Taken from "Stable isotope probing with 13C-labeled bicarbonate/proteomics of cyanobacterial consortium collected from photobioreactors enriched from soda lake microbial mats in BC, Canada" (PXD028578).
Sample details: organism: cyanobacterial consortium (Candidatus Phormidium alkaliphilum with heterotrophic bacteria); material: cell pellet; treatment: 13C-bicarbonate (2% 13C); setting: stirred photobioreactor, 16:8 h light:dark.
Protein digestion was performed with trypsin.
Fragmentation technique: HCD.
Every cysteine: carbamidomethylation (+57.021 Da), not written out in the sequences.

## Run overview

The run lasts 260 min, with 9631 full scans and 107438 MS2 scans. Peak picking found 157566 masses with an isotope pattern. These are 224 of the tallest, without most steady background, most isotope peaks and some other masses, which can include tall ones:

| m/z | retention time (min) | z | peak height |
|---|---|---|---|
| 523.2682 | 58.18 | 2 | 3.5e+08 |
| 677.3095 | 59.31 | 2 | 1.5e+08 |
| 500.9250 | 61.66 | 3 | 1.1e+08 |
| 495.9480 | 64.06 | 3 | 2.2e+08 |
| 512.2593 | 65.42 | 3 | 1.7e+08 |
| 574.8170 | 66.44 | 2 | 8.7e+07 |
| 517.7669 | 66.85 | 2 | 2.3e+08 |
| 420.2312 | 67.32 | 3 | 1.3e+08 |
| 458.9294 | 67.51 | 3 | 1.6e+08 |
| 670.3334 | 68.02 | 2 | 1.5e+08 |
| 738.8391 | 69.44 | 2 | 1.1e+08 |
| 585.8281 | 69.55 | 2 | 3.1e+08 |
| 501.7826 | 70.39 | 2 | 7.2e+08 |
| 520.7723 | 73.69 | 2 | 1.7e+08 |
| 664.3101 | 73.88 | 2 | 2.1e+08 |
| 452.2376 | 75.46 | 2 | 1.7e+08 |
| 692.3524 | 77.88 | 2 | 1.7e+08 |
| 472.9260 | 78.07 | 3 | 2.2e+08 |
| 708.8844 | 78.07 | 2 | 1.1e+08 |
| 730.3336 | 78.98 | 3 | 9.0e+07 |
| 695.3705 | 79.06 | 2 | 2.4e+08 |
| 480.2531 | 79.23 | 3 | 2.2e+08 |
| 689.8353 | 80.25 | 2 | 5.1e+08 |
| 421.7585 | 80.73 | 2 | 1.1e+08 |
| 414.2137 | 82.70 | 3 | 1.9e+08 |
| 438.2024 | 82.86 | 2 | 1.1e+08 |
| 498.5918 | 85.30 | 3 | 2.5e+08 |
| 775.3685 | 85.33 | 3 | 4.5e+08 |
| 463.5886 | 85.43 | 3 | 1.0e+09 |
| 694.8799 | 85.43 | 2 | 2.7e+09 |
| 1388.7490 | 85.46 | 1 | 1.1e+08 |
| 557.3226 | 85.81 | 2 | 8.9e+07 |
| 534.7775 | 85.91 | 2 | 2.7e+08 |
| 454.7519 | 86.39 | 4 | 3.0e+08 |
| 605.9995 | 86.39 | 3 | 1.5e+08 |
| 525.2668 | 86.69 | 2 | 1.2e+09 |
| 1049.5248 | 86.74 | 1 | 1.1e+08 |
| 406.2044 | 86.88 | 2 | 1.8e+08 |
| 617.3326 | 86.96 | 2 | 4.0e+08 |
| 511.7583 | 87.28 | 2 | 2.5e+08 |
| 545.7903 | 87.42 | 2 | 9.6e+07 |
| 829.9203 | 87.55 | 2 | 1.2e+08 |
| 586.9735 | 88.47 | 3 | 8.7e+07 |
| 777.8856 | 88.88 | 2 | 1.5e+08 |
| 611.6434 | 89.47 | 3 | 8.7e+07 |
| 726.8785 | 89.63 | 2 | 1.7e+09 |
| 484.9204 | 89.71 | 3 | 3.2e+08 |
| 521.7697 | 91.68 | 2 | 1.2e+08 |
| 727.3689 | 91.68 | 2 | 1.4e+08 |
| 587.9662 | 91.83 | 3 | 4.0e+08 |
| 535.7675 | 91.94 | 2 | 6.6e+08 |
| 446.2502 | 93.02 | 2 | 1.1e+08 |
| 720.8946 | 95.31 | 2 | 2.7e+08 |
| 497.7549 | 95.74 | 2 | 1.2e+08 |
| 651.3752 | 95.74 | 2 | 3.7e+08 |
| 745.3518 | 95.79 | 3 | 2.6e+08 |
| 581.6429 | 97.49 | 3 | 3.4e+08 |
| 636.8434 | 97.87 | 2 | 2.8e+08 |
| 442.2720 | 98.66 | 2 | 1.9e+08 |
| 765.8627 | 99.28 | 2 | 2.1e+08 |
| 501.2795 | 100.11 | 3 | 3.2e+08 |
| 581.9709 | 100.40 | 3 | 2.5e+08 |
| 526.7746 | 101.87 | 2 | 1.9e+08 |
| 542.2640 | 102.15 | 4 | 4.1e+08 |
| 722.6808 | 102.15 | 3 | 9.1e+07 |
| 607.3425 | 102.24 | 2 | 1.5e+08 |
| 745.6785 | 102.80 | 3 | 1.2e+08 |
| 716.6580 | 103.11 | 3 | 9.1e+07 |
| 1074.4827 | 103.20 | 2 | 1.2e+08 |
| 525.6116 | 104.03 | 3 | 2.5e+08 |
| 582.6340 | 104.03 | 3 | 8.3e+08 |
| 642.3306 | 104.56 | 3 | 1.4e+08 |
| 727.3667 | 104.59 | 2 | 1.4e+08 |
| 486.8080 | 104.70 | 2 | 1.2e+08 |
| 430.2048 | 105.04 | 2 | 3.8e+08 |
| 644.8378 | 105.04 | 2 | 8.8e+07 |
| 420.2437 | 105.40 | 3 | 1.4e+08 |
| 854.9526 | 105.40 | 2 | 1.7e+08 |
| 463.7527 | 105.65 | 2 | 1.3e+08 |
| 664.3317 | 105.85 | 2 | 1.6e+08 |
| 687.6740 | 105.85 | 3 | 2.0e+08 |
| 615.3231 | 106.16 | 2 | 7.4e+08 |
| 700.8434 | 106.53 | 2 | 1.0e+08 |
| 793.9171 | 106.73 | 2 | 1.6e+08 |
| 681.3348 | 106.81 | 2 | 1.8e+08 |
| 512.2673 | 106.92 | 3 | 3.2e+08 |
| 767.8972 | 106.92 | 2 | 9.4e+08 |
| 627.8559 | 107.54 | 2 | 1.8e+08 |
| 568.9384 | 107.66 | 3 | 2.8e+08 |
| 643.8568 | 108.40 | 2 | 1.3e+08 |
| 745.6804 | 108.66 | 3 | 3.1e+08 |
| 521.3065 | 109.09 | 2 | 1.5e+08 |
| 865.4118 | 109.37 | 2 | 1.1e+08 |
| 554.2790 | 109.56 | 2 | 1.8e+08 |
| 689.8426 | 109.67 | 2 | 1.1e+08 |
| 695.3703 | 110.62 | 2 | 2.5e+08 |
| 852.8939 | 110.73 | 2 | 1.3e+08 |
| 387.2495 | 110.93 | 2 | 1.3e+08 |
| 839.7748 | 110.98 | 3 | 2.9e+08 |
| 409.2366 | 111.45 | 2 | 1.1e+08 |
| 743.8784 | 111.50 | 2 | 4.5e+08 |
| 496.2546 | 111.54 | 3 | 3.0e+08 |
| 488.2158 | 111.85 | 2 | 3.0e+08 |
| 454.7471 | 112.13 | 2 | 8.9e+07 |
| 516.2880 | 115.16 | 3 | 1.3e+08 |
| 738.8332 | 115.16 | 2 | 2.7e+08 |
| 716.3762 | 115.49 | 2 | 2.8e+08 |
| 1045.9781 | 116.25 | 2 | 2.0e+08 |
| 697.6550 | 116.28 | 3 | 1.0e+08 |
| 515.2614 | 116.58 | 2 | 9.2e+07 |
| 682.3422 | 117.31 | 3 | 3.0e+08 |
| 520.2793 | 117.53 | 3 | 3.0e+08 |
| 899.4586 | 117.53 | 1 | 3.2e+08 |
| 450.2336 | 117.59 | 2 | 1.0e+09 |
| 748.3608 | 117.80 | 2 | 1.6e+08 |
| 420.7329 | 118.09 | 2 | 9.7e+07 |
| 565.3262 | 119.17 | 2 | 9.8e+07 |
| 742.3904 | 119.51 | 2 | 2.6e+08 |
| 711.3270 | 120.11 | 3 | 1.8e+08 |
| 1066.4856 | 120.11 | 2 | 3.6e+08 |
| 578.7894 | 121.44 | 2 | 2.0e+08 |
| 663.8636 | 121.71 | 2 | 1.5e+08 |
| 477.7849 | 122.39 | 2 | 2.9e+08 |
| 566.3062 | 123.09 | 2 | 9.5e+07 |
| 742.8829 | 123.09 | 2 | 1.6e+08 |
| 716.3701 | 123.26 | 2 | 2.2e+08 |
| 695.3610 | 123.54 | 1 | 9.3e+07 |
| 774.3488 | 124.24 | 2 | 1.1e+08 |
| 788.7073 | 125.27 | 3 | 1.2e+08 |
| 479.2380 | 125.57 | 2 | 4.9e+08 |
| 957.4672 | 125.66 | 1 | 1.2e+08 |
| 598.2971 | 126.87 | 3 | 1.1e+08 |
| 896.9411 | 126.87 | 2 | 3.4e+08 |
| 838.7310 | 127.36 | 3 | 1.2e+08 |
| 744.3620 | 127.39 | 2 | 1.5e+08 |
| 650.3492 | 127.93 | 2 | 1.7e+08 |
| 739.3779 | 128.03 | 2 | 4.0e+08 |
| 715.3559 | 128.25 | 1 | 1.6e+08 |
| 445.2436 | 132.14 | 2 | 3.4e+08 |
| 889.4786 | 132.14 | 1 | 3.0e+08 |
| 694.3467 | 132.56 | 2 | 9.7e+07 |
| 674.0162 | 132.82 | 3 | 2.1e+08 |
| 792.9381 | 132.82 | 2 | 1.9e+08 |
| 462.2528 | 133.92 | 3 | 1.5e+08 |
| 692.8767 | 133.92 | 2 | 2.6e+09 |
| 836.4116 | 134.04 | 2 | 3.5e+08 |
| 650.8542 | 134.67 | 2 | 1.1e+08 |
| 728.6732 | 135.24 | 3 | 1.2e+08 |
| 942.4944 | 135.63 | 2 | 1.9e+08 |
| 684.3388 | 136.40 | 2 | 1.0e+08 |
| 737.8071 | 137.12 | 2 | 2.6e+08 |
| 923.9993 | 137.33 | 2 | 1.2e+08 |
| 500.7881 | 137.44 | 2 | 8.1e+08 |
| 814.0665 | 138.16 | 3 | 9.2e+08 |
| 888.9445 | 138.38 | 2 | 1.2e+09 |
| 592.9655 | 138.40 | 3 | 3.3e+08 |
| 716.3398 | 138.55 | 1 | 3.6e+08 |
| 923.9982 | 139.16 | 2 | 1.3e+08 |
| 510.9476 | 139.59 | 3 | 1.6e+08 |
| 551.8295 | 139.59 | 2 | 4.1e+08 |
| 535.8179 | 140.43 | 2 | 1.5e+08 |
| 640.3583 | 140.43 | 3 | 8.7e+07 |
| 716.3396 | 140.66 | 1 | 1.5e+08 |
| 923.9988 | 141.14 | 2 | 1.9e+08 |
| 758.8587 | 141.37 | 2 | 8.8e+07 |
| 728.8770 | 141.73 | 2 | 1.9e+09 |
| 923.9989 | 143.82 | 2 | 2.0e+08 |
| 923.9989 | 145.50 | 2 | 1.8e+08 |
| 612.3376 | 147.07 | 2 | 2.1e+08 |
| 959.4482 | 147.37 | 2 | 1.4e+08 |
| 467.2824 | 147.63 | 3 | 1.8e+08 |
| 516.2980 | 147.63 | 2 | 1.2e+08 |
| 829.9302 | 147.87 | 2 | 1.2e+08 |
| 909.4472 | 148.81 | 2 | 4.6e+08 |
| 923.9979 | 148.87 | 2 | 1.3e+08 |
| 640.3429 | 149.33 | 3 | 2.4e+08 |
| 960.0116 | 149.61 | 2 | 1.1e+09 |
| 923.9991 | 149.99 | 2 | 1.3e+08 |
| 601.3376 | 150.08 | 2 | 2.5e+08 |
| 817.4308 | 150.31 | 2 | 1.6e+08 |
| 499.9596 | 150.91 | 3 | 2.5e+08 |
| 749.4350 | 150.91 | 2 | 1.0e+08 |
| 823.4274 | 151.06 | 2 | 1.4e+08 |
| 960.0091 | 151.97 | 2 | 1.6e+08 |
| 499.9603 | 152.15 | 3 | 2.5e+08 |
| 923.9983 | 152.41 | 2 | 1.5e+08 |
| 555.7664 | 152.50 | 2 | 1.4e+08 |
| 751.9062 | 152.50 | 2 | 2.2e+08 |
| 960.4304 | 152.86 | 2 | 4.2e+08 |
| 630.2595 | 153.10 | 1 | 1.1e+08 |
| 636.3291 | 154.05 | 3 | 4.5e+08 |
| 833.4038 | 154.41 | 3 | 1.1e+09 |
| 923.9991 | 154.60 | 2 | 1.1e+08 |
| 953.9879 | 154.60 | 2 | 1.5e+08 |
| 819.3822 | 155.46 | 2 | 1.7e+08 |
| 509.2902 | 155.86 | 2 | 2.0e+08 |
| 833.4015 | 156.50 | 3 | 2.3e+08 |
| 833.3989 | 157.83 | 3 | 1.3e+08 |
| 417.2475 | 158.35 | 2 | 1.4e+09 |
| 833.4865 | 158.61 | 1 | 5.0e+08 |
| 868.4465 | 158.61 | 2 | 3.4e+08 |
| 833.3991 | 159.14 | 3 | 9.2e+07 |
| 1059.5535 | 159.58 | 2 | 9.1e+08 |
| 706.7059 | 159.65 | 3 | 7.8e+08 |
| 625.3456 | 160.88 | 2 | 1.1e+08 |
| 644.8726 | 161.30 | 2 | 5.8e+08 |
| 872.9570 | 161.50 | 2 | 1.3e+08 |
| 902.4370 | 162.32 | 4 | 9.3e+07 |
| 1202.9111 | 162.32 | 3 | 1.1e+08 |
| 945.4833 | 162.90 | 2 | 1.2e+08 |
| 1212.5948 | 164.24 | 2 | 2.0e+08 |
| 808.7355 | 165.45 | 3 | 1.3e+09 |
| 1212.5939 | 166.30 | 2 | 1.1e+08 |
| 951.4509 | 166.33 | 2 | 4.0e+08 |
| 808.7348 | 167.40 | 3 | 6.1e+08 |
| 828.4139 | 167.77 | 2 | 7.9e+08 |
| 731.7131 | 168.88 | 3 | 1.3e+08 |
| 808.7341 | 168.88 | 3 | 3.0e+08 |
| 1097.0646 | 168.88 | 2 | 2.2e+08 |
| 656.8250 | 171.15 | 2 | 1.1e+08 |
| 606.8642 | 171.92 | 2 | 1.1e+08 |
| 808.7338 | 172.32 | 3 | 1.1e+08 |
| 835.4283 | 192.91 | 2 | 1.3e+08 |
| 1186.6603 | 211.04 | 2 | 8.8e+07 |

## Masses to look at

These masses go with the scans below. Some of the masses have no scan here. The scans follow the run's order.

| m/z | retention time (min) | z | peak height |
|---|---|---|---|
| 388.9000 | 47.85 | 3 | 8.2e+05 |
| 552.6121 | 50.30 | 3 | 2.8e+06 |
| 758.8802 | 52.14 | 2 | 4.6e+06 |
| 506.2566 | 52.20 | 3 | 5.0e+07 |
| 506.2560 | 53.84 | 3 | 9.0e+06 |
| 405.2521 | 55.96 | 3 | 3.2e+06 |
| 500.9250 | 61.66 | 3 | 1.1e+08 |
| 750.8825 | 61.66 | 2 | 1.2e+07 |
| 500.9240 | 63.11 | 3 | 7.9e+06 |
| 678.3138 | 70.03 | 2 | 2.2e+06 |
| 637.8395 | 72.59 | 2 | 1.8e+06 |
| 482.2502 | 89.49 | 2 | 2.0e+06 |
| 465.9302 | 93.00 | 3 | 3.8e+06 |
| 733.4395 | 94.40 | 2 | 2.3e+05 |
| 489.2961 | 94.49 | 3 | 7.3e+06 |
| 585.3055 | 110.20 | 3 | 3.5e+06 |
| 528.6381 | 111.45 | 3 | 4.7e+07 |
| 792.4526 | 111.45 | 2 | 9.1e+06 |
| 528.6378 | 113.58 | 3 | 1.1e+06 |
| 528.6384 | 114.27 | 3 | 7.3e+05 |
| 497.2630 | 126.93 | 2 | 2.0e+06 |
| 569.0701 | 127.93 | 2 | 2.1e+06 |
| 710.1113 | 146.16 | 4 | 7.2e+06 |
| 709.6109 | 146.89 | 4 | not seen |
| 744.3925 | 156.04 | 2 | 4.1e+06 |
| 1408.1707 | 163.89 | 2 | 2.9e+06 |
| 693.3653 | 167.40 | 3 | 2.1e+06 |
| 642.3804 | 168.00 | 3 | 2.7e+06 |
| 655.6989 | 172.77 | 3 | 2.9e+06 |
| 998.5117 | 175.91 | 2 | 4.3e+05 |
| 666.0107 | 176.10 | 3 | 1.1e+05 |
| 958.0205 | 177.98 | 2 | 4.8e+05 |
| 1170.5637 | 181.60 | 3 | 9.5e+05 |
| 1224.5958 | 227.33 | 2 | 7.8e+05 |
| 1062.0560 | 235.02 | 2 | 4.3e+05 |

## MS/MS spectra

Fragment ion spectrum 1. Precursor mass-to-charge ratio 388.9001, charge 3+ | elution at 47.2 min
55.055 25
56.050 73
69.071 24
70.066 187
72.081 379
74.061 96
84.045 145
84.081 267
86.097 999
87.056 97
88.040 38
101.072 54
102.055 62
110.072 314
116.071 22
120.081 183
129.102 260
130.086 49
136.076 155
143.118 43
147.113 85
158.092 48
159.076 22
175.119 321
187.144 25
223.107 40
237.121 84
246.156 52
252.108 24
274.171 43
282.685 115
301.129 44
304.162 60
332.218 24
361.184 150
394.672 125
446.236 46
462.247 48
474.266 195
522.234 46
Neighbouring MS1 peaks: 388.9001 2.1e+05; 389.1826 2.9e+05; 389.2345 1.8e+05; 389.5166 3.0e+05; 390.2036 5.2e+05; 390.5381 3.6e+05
Peak annotations: 175.119 = y1; 304.162 = y2; 361.184 = y3; 474.266 = y4; 158.092 = y1-17; 462.247 = b4-17; 252.108 = int(HN); 72.081 = V immonium; 84.045 = E-18 immonium; 84.081 = K-17 immonium; 86.097 = L/I immonium; 87.056 = N immonium; 102.055 = E immonium; 110.072 = H immonium
Matches:
#1 KVHNLVIGER 90%

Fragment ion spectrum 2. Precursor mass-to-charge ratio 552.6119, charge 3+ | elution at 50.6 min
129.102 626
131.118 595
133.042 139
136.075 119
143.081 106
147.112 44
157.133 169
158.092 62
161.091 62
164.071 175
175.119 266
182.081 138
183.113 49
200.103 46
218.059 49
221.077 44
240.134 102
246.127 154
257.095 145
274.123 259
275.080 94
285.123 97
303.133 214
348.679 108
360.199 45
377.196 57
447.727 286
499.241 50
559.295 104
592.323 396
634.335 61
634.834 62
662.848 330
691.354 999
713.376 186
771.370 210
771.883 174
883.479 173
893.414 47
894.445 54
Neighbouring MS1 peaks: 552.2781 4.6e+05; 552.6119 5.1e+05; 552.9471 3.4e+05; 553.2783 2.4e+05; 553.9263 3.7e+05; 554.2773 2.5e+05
Peak annotations: 175.119 = y1; 360.199 = y4; 559.295 = y6; 883.479 = y9; 634.335 = y14^2; 662.848 = y15^2; 691.354 = y16^2; 771.370 = y17^2; 274.123 = b2; 158.092 = y1-17; 246.127 = a2; 275.080 = int(CGG); 133.042 = C(cam) immonium; 634.834 = y14^2 iso1
Matches:
#1 LCGGGGGGRPNLAQAGGR selected as M+1 85%

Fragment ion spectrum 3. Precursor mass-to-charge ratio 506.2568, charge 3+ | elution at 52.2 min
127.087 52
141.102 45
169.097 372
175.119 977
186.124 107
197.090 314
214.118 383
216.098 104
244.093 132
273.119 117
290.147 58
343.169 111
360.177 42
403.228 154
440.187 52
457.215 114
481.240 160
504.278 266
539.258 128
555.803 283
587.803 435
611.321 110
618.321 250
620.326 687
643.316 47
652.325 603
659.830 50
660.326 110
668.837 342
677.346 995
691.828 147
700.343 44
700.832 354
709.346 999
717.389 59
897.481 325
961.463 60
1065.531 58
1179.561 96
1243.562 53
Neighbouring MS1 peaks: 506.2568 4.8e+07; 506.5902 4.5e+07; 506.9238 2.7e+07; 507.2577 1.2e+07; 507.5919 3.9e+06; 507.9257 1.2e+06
Peak annotations: 175.119 = y1; 290.147 = y2; 403.228 = y3; 504.278 = y4; 618.321 = y5; 717.389 = y6; 481.240 = y8^2; 587.803 = y10^2; 652.325 = y11^2; 709.346 = y12^2; 214.118 = b2; 273.119 = y2-17; 897.481 = y8-64; 555.803 = y10-64^2; 620.326 = y11-64^2; 643.316 = y11-18^2; 677.346 = y12-64^2; 700.343 = y12-18^2; 700.832 = y12-17^2; 197.090 = b2-17; 539.258 = b5-17; 186.124 = a2; 216.098 = int(NT); 244.093 = int(NE); 457.215 = int(NEGR)
Matches:
#1 VNEGRPM(ox)VNTIDR 99%

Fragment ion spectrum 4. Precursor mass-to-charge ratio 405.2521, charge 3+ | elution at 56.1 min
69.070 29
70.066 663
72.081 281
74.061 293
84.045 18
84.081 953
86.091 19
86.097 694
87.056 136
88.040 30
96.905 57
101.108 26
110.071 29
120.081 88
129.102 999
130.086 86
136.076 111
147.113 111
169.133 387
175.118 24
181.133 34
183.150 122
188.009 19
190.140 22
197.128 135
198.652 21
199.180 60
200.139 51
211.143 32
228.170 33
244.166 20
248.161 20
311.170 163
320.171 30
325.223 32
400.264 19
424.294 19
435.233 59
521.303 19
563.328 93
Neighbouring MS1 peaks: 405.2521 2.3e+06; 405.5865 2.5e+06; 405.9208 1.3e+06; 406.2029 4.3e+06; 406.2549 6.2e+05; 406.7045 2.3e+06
Peak annotations: 147.113 = y1; 74.061 = y1^2; 244.166 = y2; 400.264 = y3; 563.328 = y4; 228.170 = b2; 325.223 = b3; 424.294 = b4; 129.102 = y1-18; 130.086 = y1-17; 211.143 = b2-17; 521.303 = b5-17; 101.108 = a1; 169.133 = int(VP-28); 197.128 = int(VP); 311.170 = int(PVN); 320.171 = int(YR); 70.066 = P immonium; 72.081 = V immonium; 84.081 = K-17 immonium; 86.097 = L/I immonium; 87.056 = N immonium; 136.076 = Y immonium
Matches:
#1 KVPVNIYRPK 99%

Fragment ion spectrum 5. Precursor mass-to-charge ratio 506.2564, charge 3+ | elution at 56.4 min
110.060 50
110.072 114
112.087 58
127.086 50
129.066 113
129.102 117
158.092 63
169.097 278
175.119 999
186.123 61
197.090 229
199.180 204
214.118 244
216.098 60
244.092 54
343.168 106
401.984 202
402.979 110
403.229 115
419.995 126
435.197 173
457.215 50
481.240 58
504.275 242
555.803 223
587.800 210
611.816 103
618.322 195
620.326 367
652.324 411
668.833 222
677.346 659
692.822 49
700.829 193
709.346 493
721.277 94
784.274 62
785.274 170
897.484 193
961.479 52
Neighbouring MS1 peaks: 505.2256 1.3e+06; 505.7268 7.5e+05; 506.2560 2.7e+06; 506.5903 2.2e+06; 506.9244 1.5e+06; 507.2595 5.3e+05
Same precursor as scan 3, but 4 min later. Recurring here: scan 3's y1, y3, y4, y5, y8^2, y10^2, y11^2 and y12^2.
Peak annotations: 175.119 = y1; 403.229 = y3; 504.275 = y4; 618.322 = y5; 961.479 = y8; 481.240 = y8^2; 587.800 = y10^2; 652.324 = y11^2; 709.346 = y12^2; 214.118 = b2; 158.092 = y1-17; 555.803 = y10-64^2; 620.326 = y11-64^2; 677.346 = y12-64^2; 700.829 = y12-17^2; 197.090 = b2-17; 186.123 = a2; 216.098 = int(NT); 244.092 = int(NE); 457.215 = int(NEGR); 112.087 = R-17 immonium
Matches:
#1 VNEGRPM(ox)VNTIDR 99%

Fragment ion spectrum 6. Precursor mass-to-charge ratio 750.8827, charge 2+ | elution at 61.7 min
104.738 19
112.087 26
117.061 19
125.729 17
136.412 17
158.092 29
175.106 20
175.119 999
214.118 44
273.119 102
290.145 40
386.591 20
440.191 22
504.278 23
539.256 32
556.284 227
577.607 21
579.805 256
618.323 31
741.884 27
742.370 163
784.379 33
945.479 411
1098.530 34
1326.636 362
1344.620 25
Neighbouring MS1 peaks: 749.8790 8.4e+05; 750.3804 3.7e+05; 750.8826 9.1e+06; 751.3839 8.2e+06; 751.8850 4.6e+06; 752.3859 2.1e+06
Against scan 5, the neutral mass is about 16.00 Da lighter. Recurring here: scan 5's b2, y1, y4 and y5. Moved by the same mass, divided by the ion's charge: that scan's y8 to 945.479, y10^2 to 579.805.
Peak annotations: 175.119 = y1; 290.145 = y2; 504.278 = y4; 618.323 = y5; 945.479 = y8; 579.805 = y10^2; 214.118 = b2; 556.284 = b5; 784.379 = b7; 1098.530 = b10; 1326.636 = b12; 158.092 = y1-17; 273.119 = y2-17; 539.256 = b5-17; 741.884 = prec-18^2; 742.370 = prec-17^2; 112.087 = R-17 immonium
Matches:
#1 VNEGRPMVNTIDR 99%

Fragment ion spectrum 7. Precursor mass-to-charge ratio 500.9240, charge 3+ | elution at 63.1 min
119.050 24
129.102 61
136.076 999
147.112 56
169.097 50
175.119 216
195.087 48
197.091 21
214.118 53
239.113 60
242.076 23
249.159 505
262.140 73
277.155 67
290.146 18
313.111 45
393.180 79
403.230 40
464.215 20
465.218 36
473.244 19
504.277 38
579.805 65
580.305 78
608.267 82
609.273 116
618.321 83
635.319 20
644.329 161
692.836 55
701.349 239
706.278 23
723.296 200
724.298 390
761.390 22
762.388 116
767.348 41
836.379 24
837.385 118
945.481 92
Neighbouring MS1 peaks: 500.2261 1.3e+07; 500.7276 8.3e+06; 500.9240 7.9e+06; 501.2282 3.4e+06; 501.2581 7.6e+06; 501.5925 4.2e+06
The same neutral mass as scan 6, in a different charge state. Recurring here: that scan's b2, y1, y2, y4, y5, y8 and y10^2.
Peak annotations: 175.119 = y1; 290.146 = y2; 403.230 = y3; 504.277 = y4; 618.321 = y5; 945.481 = y8; 473.244 = y8^2; 579.805 = y10^2; 644.329 = y11^2; 701.349 = y12^2; 214.118 = b2; 692.836 = y12-17^2; 197.091 = b2-17; 635.319 = b6-18; 767.348 = b7-17; 580.305 = y10^2 iso1
Matches:
#1 VNEGRPMVNTIDR 99%
Further peaks fit a co-eluting peptide: YLDGSAMDK, 2+, precursor 500.23. Ions: 147.112 = y1; 262.140 = y2; 277.155 = b2; 393.180 = y3; 464.215 = y4; 608.267 = y6; 723.296 = y7; 836.379 = y8

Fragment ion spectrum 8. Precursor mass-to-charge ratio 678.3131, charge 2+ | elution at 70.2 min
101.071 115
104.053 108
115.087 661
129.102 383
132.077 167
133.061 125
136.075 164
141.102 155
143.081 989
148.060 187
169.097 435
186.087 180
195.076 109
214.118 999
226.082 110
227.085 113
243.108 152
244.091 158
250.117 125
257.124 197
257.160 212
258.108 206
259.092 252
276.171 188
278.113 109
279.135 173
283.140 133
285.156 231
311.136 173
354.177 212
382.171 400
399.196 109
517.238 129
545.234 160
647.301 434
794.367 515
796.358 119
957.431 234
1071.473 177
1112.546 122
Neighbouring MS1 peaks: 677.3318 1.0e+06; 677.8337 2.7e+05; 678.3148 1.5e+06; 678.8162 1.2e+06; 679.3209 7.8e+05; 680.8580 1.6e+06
Peak annotations: 148.060 = y1; 647.301 = y5; 794.367 = y6; 957.431 = y7; 1071.473 = y8; 143.081 = b2; 214.118 = b3; 285.156 = b4; 399.196 = b5; 258.108 = y2-18; 259.092 = y2-17; 382.171 = b5-17; 545.234 = b6-17; 115.087 = a2; 257.160 = a4; 186.087 = int(AN); 244.091 = int(QD); 250.117 = int(NY-28); 257.124 = int(AAN); 276.171 = int(FK); 278.113 = int(NY); 101.071 = Q immonium; 136.075 = Y immonium
Matches:
#1 AAAANYFKQDQE 99%

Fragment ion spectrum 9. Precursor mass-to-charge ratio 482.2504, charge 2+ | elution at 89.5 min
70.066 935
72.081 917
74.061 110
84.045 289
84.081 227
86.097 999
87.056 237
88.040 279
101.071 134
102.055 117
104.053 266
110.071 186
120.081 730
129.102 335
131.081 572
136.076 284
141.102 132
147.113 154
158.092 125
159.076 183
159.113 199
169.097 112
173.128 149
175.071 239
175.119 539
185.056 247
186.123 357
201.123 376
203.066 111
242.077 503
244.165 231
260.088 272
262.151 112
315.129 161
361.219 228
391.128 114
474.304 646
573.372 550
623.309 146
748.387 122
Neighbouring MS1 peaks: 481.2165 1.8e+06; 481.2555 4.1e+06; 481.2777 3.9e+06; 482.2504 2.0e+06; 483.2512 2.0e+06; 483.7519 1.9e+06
Peak annotations: 175.119 = y1; 262.151 = y2; 361.219 = y3; 474.304 = y4; 573.372 = y5; 203.066 = b2; 260.088 = b3; 391.128 = b4; 158.092 = y1-17; 185.056 = b2-18; 242.077 = b3-18; 88.040 = a1; 175.071 = a2; 72.081 = V immonium; 86.097 = L/I immonium; 104.053 = M immonium
Matches:
#1 DSGMVIVSR 99%

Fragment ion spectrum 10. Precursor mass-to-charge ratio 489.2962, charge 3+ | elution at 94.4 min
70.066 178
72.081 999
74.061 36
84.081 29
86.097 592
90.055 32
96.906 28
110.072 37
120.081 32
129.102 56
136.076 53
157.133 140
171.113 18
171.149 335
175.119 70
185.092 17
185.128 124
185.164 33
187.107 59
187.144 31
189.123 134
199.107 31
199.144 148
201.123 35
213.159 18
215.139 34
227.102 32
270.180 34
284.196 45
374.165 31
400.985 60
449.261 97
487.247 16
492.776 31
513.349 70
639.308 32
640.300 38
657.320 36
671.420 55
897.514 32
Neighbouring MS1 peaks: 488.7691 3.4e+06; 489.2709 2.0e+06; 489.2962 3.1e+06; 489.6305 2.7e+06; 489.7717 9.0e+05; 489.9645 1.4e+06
Peak annotations: 175.119 = y1; 513.349 = y4; 671.420 = y6; 897.514 = y8; 449.261 = y8^2; 492.776 = y9^2; 199.144 = b2; 270.180 = b3; 171.149 = a2; 157.133 = int(AI-28); 171.113 = int(VA); 185.092 = int(SP); 185.128 = int(AI); 185.164 = int(IV-28); 187.107 = int(VS); 199.107 = int(PE-28); 213.159 = int(IV); 227.102 = int(PE); 284.196 = int(VAI); 70.066 = P immonium; 72.081 = V immonium; 84.081 = K-17 immonium; 86.097 = L/I immonium
Matches:
#1 VVAIVSPESAPIKR 99%

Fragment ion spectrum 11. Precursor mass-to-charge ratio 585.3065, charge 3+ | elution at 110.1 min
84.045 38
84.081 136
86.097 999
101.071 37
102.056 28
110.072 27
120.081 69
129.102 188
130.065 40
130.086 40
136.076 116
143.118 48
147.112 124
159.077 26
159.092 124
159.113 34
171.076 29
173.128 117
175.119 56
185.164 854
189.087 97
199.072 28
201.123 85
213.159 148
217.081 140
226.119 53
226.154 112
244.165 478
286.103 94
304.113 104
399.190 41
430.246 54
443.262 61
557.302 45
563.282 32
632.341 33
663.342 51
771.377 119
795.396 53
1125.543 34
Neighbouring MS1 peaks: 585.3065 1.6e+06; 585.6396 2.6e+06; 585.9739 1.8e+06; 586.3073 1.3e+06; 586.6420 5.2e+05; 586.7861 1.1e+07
Peak annotations: 147.112 = y1; 244.165 = y2; 430.246 = y3; 632.341 = y5; 795.396 = y6; 563.282 = y9^2; 663.342 = y11^2; 771.377 = y13^2; 213.159 = b2; 129.102 = y1-18; 130.086 = y1-17; 226.154 = y2-18; 185.164 = a2; 173.128 = int(IS-28); 189.087 = int(SE-28); 199.072 = int(SE-18); 201.123 = int(IS); 217.081 = int(SE); 286.103 = int(SES-18); 304.113 = int(SES); 84.045 = E-18 immonium; 84.081 = K-17 immonium; 86.097 = L/I immonium; 102.056 = E immonium; 136.076 = Y immonium; 159.092 = W immonium
Matches:
#1 VISESLSDKYTTWPK 99%

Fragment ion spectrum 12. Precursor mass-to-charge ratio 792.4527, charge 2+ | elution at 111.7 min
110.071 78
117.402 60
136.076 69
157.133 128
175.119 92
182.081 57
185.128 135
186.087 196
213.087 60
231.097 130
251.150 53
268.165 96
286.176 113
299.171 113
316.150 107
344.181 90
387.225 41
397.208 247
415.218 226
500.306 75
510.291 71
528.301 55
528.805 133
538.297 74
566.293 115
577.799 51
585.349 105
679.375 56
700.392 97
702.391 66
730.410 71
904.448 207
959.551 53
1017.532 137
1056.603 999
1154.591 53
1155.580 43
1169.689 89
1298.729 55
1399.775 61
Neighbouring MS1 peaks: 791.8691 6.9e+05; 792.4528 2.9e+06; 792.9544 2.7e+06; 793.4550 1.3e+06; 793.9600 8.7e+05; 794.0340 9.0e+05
Peak annotations: 175.119 = y1; 730.410 = y6; 959.551 = y8; 1056.603 = y9; 528.805 = y9^2; 1169.689 = y10; 585.349 = y10^2; 1298.729 = y11; 1399.775 = y12; 700.392 = y12^2; 185.128 = b2; 286.176 = b3; 415.218 = b4; 528.301 = b5; 268.165 = b3-18; 397.208 = b4-18; 510.291 = b5-18; 157.133 = a2; 387.225 = a4; 500.306 = a5; 213.087 = int(TE-18); 231.097 = int(TE); 344.181 = int(LTE)
Matches:
#1 ALTELPTKEELIAR 99%

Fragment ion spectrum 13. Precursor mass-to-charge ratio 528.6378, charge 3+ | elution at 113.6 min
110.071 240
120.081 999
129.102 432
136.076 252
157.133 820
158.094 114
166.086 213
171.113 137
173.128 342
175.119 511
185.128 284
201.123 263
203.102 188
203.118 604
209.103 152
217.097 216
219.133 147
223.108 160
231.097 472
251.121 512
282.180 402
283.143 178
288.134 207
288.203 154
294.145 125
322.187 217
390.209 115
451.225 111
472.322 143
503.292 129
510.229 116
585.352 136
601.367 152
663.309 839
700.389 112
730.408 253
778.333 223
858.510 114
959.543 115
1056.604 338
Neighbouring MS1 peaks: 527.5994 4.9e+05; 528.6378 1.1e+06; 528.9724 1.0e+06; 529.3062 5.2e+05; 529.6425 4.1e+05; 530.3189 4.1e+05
The same neutral mass as scan 12, at another charge, but 2 min later. Recurring here: scan 12's b2, y1, y6, y8, y9, y10^2 and y12^2.
Peak annotations: 175.119 = y1; 472.322 = y4; 601.367 = y5; 730.408 = y6; 858.510 = y7; 959.543 = y8; 1056.604 = y9; 585.352 = y10^2; 700.389 = y12^2; 185.128 = b2; 158.094 = y1-17; 157.133 = a2
Matches:
#1 ALTELPTKEELIAR 99%

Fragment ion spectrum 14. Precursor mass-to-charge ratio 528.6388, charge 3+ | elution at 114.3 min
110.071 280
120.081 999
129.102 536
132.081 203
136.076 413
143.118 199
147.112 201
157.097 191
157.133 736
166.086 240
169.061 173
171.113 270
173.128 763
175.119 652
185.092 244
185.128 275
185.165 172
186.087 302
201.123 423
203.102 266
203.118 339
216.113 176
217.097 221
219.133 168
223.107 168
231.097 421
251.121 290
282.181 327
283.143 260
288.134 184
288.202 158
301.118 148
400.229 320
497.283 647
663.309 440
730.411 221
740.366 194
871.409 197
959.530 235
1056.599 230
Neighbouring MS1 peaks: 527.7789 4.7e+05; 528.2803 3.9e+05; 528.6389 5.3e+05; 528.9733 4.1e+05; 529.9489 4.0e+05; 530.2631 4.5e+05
Same precursor as scan 13. The peaks in common include that scan's b2, y1, y6 and y9.
Peak annotations: 175.119 = y1; 730.411 = y6; 1056.599 = y9; 185.128 = b2; 157.133 = a2
Matches:
#1 ALTELPTKEELIAR 90%

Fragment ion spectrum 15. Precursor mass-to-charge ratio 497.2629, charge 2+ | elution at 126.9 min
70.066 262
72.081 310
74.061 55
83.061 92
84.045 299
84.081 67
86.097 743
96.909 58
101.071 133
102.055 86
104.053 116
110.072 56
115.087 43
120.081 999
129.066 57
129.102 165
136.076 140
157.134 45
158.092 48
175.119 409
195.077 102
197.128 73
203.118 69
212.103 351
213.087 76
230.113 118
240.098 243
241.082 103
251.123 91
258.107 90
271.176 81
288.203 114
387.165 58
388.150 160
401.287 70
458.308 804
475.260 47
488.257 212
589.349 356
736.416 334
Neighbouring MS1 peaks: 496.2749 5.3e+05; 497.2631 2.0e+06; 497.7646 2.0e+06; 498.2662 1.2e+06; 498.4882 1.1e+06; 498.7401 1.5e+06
Peak annotations: 175.119 = y1; 288.203 = y2; 401.287 = y3; 458.308 = y4; 589.349 = y5; 736.416 = y6; 258.107 = b2; 158.092 = y1-17; 271.176 = y2-17; 240.098 = b2-18; 241.082 = b2-17; 387.165 = b3-18; 388.150 = b3-17; 101.071 = a1; 230.113 = a2; 488.257 = prec-18^2; 84.045 = E-18 immonium; 86.097 = L/I immonium; 102.055 = E immonium; 104.053 = M immonium; 120.081 = F immonium
Matches:
#1 QEFMGLIR 99%

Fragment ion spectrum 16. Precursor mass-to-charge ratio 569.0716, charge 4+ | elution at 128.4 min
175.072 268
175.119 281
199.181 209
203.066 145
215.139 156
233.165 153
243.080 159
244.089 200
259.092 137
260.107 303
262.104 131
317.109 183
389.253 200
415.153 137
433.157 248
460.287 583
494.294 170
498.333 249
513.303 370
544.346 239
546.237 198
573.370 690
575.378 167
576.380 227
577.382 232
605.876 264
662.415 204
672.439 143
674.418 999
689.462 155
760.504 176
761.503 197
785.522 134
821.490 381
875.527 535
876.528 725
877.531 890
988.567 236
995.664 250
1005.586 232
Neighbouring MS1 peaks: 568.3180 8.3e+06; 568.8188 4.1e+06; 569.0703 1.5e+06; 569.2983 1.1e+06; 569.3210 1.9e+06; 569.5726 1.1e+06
Peak annotations: 544.346 = y5; 672.439 = y6; 785.522 = y7; 995.664 = y9; 498.333 = y9^2; 605.876 = y11^2; 662.415 = y12^2; 175.072 = b2; 433.157 = b4; 546.237 = b5; 415.153 = b4-18
Matches:
#1 SSEELQQFITNPIIKPATKK selected as M+1 90%

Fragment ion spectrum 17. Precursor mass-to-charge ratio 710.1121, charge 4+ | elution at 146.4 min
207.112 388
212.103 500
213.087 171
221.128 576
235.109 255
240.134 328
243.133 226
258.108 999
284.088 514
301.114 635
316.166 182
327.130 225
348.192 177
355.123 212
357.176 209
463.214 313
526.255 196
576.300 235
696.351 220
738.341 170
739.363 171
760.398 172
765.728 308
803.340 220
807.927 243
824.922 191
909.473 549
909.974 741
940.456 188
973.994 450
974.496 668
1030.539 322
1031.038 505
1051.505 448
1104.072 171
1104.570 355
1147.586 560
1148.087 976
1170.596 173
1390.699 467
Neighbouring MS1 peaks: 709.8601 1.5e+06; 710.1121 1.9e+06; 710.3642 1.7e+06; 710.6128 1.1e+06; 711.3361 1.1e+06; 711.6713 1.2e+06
Peak annotations: 463.214 = y5; 576.300 = y6; 739.363 = y7; 1051.505 = y10; 526.255 = y10^2; 1390.699 = y13; 909.473 = y17^2; 973.994 = y18^2; 1030.539 = y19^2; 1104.072 = y20^2; 1147.586 = y21^2; 301.114 = b3; 284.088 = b3-17; 355.123 = b4-17; 258.108 = int(DAA); 348.192 = int(SFL); 357.176 = int(DAAV); 909.974 = y17^2 iso1; 974.496 = y18^2 iso1; 1031.038 = y19^2 iso1; 1104.570 = y20^2 iso1; 1148.087 = y21^2 iso1
Matches:
#1 GQDAAVSFLEGIEKPKNPNTYLGSGDK selected as M+2 90%

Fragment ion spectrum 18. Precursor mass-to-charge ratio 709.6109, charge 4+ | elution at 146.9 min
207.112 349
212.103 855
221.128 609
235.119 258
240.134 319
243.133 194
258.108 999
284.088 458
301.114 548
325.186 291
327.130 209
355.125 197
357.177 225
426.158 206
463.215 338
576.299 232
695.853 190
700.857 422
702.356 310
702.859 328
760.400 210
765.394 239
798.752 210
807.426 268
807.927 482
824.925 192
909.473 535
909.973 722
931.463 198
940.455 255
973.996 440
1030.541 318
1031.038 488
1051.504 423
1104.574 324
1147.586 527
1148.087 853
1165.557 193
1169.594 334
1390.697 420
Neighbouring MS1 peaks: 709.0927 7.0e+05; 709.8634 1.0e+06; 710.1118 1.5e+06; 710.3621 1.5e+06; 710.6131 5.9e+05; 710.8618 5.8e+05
Peak annotations: 463.215 = y5; 576.299 = y6; 1051.504 = y10; 1165.557 = y11; 1390.697 = y13; 695.853 = y13^2; 909.473 = y17^2; 973.996 = y18^2; 1030.541 = y19^2; 1147.586 = y21^2; 765.394 = y21^3; 301.114 = b3; 284.088 = b3-17; 355.125 = b4-17; 426.158 = b5-17; 258.108 = int(DAA); 357.177 = int(DAAV); 909.973 = y17^2 iso1; 1031.038 = y19^2 iso1; 1148.087 = y21^2 iso1
Matches:
#1 GQDAAVSFLEGIEKPKNPNTYLGSGDK 90%

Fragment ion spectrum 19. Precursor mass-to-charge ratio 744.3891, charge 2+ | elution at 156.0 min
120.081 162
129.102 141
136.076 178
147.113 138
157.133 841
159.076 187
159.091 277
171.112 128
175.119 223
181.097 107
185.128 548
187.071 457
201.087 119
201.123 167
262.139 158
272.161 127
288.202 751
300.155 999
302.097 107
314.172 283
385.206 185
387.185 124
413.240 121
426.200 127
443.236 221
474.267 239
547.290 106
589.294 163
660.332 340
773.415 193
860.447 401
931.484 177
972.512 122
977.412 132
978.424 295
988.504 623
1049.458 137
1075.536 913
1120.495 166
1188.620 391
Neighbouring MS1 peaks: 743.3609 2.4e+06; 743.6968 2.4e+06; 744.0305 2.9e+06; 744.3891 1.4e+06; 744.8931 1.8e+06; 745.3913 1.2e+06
Peak annotations: 175.119 = y1; 288.202 = y2; 474.267 = y4; 589.294 = y5; 660.332 = y6; 773.415 = y7; 860.447 = y8; 931.484 = y9; 988.504 = y10; 1075.536 = y11; 1188.620 = y12; 187.071 = b2; 300.155 = b3; 413.240 = b4; 159.076 = a2; 272.161 = a3; 157.133 = int(AI-28); 185.128 = int(AI); 201.123 = int(LS); 302.097 = int(DAD); 387.185 = int(SLAD)
Matches:
#1 DAILSGASLADADLR 99%

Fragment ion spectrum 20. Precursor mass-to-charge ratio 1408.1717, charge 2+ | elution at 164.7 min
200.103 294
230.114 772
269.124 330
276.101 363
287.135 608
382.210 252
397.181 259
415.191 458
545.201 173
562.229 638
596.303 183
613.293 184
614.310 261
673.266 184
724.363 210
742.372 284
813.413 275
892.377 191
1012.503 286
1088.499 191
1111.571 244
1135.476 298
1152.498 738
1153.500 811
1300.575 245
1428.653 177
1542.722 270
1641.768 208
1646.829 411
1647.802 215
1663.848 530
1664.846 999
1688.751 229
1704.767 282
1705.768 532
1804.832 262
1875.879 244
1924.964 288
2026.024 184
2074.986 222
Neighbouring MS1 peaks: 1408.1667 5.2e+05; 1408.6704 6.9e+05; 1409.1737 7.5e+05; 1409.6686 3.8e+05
Peak annotations: 230.114 = y2; 287.135 = y3; 415.191 = y4; 1688.751 = y14; 269.124 = y3-18; 397.181 = y4-18; 613.293 = b6-17; 1012.503 = b19-17^2
Matches:
#1 SQSLVDGAAQAVYNKFPYTTQMQGPN 60%

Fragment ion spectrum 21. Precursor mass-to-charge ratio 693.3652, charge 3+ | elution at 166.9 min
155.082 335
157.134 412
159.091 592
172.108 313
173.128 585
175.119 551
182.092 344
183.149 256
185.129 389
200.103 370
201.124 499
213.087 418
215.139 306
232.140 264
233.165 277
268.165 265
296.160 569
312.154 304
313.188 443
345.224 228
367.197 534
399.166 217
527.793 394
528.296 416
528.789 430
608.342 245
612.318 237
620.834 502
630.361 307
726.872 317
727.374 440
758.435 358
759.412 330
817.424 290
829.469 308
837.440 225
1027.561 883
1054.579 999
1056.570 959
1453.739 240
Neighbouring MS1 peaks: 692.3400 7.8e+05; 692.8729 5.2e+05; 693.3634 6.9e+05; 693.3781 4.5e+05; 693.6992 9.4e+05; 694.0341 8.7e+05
Peak annotations: 175.119 = y1; 232.140 = y2; 345.224 = y3; 758.435 = y6; 829.469 = y7; 1054.579 = y9; 527.793 = y9^2; 620.834 = y10^2; 726.872 = y12^2; 200.103 = b2; 313.188 = b3; 612.318 = y10-17^2; 182.092 = b2-18; 296.160 = b3-17; 367.197 = b4-17; 608.342 = b6-18; 172.108 = a2; 157.134 = int(AI-28); 185.129 = int(AI); 213.087 = int(PD); 399.166 = int(PDW); 159.091 = W immonium; 528.296 = y9^2 iso1; 727.374 = y12^2 iso1
Matches:
#1 QAIALEPDWPQAHYLLGR 99%

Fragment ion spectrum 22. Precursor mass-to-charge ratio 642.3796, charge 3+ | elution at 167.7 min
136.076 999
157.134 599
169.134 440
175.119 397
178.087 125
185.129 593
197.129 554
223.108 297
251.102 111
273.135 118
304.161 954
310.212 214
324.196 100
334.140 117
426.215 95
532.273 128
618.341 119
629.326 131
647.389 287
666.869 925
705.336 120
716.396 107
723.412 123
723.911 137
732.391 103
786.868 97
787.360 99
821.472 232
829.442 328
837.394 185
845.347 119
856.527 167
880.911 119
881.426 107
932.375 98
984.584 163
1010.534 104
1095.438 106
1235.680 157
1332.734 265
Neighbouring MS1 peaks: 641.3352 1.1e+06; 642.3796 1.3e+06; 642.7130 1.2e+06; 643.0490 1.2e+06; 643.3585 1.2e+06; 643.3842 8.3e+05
Peak annotations: 175.119 = y1; 647.389 = y5; 324.196 = y5^2; 1010.534 = y8; 1235.680 = y10; 618.341 = y10^2; 1332.734 = y11; 666.869 = y11^2; 723.412 = y12^2; 821.472 = y14^2; 185.129 = b2; 157.134 = a2; 169.134 = int(VP-28); 197.129 = int(VP); 310.212 = int(LVP); 136.076 = Y immonium; 723.911 = y12^2 iso1
Matches:
#1 ALVPVLPPKESFPYVIR 99%

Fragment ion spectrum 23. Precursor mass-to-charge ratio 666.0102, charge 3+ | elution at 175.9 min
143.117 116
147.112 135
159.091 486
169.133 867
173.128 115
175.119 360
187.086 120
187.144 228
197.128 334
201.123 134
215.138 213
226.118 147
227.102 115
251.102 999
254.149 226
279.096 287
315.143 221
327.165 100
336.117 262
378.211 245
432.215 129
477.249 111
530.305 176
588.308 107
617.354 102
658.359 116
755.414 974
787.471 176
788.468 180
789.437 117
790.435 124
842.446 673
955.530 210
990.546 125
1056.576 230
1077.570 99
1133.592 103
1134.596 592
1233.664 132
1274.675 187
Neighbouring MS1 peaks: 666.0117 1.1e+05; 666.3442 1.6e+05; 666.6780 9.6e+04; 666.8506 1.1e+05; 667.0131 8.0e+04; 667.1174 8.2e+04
Peak annotations: 175.119 = y1; 530.305 = y4; 658.359 = y5; 755.414 = y6; 378.211 = y6^2; 842.446 = y7; 955.530 = y8; 1056.576 = y9; 279.096 = b2; 336.117 = b3; 251.102 = a2; 173.128 = int(VT-28); 187.144 = int(IT-28); 197.128 = int(IT-18); 201.123 = int(VT); 215.138 = int(IT); 226.118 = int(PQ)
Matches:
#1 DYGFSVTGITISPQQVQR 99%

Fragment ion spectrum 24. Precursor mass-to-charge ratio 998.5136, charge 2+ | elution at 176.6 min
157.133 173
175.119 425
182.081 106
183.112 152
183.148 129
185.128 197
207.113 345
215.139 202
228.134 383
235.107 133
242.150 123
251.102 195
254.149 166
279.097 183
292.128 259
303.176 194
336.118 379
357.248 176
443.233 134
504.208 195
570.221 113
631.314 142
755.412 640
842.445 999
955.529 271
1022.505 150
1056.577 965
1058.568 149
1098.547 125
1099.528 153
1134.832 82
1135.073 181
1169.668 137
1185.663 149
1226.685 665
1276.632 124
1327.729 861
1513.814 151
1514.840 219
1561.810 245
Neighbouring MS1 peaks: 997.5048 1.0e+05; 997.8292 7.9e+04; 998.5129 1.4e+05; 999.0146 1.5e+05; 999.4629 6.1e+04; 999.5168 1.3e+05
Same neutral mass as scan 23, in a different charge state. Shared peaks include scan 23's b2, b3, y1, y6, y7, y8 and y9.
Peak annotations: 175.119 = y1; 303.176 = y2; 755.412 = y6; 842.445 = y7; 955.529 = y8; 1056.577 = y9; 1169.668 = y10; 1226.685 = y11; 1327.729 = y12; 1513.814 = y14; 279.097 = b2; 336.118 = b3; 570.221 = b5; 251.102 = a2; 207.113 = int(FS-28); 215.139 = int(IT); 228.134 = int(QV); 235.107 = int(FS); 292.128 = int(GFS)
Matches:
#1 DYGFSVTGITISPQQVQR 99%

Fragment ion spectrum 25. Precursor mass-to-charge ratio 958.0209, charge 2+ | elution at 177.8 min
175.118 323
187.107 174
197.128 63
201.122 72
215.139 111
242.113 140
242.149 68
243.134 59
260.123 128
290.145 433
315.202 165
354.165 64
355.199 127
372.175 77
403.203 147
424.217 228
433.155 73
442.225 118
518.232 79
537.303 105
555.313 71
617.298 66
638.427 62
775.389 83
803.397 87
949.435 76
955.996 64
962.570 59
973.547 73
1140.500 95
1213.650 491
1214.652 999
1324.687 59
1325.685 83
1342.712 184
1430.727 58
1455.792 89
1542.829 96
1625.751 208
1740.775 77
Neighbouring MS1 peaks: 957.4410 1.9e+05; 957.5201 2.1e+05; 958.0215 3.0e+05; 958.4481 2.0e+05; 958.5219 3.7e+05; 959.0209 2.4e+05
Peak annotations: 175.118 = y1; 403.203 = y3; 518.232 = y4; 617.298 = y5; 803.397 = y7; 1213.650 = y11; 1455.792 = y13; 260.123 = b3; 1324.687 = y12-18; 242.113 = b3-18; 355.199 = b4-18; 442.225 = b5-18; 555.313 = b6-18; 1325.685 = y12-18 iso1
Matches:
#1 SATLSLQ(deam)PSLLSVVDNNR 50%
#2 SATLSLQPSLLSVVDNNR selected as M+1 40%

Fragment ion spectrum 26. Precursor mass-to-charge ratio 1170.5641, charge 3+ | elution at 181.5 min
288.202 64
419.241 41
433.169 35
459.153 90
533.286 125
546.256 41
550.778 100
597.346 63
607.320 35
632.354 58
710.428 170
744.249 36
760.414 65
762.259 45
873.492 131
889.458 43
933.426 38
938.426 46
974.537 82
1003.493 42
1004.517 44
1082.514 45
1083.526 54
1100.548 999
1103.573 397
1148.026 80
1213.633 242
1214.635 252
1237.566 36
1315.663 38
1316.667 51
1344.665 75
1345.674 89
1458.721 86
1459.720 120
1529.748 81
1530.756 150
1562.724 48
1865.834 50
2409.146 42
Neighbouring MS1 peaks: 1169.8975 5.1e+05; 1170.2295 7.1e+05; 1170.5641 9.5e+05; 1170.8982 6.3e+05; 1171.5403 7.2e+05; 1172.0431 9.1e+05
Peak annotations: none made
Matches: no reliable match

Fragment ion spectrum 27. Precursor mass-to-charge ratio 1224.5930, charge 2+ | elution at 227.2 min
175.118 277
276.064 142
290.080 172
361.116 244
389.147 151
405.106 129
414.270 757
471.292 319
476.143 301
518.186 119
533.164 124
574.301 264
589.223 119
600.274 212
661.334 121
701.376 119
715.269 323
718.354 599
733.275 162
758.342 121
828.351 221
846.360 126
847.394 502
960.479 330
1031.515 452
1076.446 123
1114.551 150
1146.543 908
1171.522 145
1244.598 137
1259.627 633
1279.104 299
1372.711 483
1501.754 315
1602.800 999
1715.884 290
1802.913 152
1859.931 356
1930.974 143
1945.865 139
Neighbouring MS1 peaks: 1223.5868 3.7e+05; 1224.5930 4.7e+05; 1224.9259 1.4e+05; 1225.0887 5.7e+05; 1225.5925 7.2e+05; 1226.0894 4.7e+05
Peak annotations: 414.270 = y4; 574.301 = y5; 661.334 = y6; 718.354 = y7; 847.394 = y8; 960.479 = y9; 1031.515 = y10; 1146.543 = y11; 1259.627 = y12; 1372.711 = y13; 1501.754 = y14; 1602.800 = y15; 1715.884 = y16; 1802.913 = y17; 1859.931 = y18; 1930.974 = y19; 389.147 = b3; 518.186 = b4; 589.223 = b5; 733.275 = b7; 846.360 = b8; 1076.446 = b10; 715.269 = b7-18; 828.351 = b8-18; 1171.522 = b11-18; 276.064 = int(DC); 290.080 = int(CE); 361.116 = int(CEA); 405.106 = int(DCE); 476.143 = int(DCEA)
Matches:
#1 IDCEAGSITELIDALEGSCPGIK 90%

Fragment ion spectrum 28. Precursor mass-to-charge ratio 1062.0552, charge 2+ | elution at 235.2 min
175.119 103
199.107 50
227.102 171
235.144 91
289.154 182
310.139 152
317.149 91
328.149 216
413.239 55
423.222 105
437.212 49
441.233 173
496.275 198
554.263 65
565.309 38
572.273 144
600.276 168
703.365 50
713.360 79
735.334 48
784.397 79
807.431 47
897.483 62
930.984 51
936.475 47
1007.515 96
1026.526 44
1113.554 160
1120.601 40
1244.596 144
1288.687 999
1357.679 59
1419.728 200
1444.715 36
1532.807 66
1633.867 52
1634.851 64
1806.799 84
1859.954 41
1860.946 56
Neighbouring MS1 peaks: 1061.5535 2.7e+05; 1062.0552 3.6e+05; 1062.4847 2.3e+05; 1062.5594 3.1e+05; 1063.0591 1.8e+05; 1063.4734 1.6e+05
Peak annotations: 175.119 = y1; 565.309 = y5; 807.431 = y7; 936.475 = y8; 1007.515 = y9; 1120.601 = y10; 1288.687 = y12; 1419.728 = y13; 1532.807 = y14; 1633.867 = y15; 1859.954 = y17; 703.365 = b6; 572.273 = b5-18; 235.144 = a2; 199.107 = int(PE-28); 227.102 = int(PE); 310.139 = int(PET-18); 328.149 = int(PET); 441.233 = int(PETL); 1860.946 = y17 iso1
Matches:
#1 YVPETLMPALAELETAFAR selected as M+1 99%

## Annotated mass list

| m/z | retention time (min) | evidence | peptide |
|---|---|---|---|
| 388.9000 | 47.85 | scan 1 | KVHNLVIGER |
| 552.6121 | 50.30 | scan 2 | LCGGGGGGRPNLAQAGGR selected as M+1 |
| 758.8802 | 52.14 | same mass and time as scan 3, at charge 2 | VNEGRPM(ox)VNTIDR |
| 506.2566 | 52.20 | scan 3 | VNEGRPM(ox)VNTIDR |
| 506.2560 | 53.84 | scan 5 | VNEGRPM(ox)VNTIDR |
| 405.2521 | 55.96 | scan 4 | KVPVNIYRPK |
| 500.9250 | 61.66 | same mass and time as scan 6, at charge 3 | VNEGRPMVNTIDR |
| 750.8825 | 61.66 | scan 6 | VNEGRPMVNTIDR |
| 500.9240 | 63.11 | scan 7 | VNEGRPMVNTIDR |
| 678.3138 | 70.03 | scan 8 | AAAANYFKQDQE |
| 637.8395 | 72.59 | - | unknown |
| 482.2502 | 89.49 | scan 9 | DSGMVIVSR |
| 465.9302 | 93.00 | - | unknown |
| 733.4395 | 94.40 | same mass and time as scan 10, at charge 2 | VVAIVSPESAPIKR |
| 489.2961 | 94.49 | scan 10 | VVAIVSPESAPIKR |
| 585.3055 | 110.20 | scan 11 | VISESLSDKYTTWPK |
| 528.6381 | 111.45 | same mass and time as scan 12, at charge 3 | ALTELPTKEELIAR |
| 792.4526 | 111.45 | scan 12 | ALTELPTKEELIAR |
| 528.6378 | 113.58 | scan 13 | ALTELPTKEELIAR |
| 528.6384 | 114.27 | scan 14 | ALTELPTKEELIAR |
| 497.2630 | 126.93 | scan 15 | QEFMGLIR |
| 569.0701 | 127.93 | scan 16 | SSEELQQFITNPIIKPATKK selected as M+1 |
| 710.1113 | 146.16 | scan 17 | GQDAAVSFLEGIEKPKNPNTYLGSGDK selected as M+2 |
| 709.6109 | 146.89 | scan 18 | GQDAAVSFLEGIEKPKNPNTYLGSGDK |
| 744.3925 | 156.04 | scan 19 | DAILSGASLADADLR |
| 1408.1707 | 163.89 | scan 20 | SQSLVDGAAQAVYNKFPYTTQMQGPN (uncertain) |
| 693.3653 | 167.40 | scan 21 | QAIALEPDWPQAHYLLGR |
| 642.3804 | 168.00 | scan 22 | ALVPVLPPKESFPYVIR |
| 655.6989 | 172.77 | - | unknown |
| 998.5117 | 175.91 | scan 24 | DYGFSVTGITISPQQVQR |
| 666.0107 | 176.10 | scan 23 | DYGFSVTGITISPQQVQR |
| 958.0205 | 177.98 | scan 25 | SATLSLQ(deam)PSLLSVVDNNR (uncertain) |
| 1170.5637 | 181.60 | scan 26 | unknown |
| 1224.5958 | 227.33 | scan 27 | IDCEAGSITELIDALEGSCPGIK |
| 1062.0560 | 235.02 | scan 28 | YVPETLMPALAELETAFAR selected as M+1 |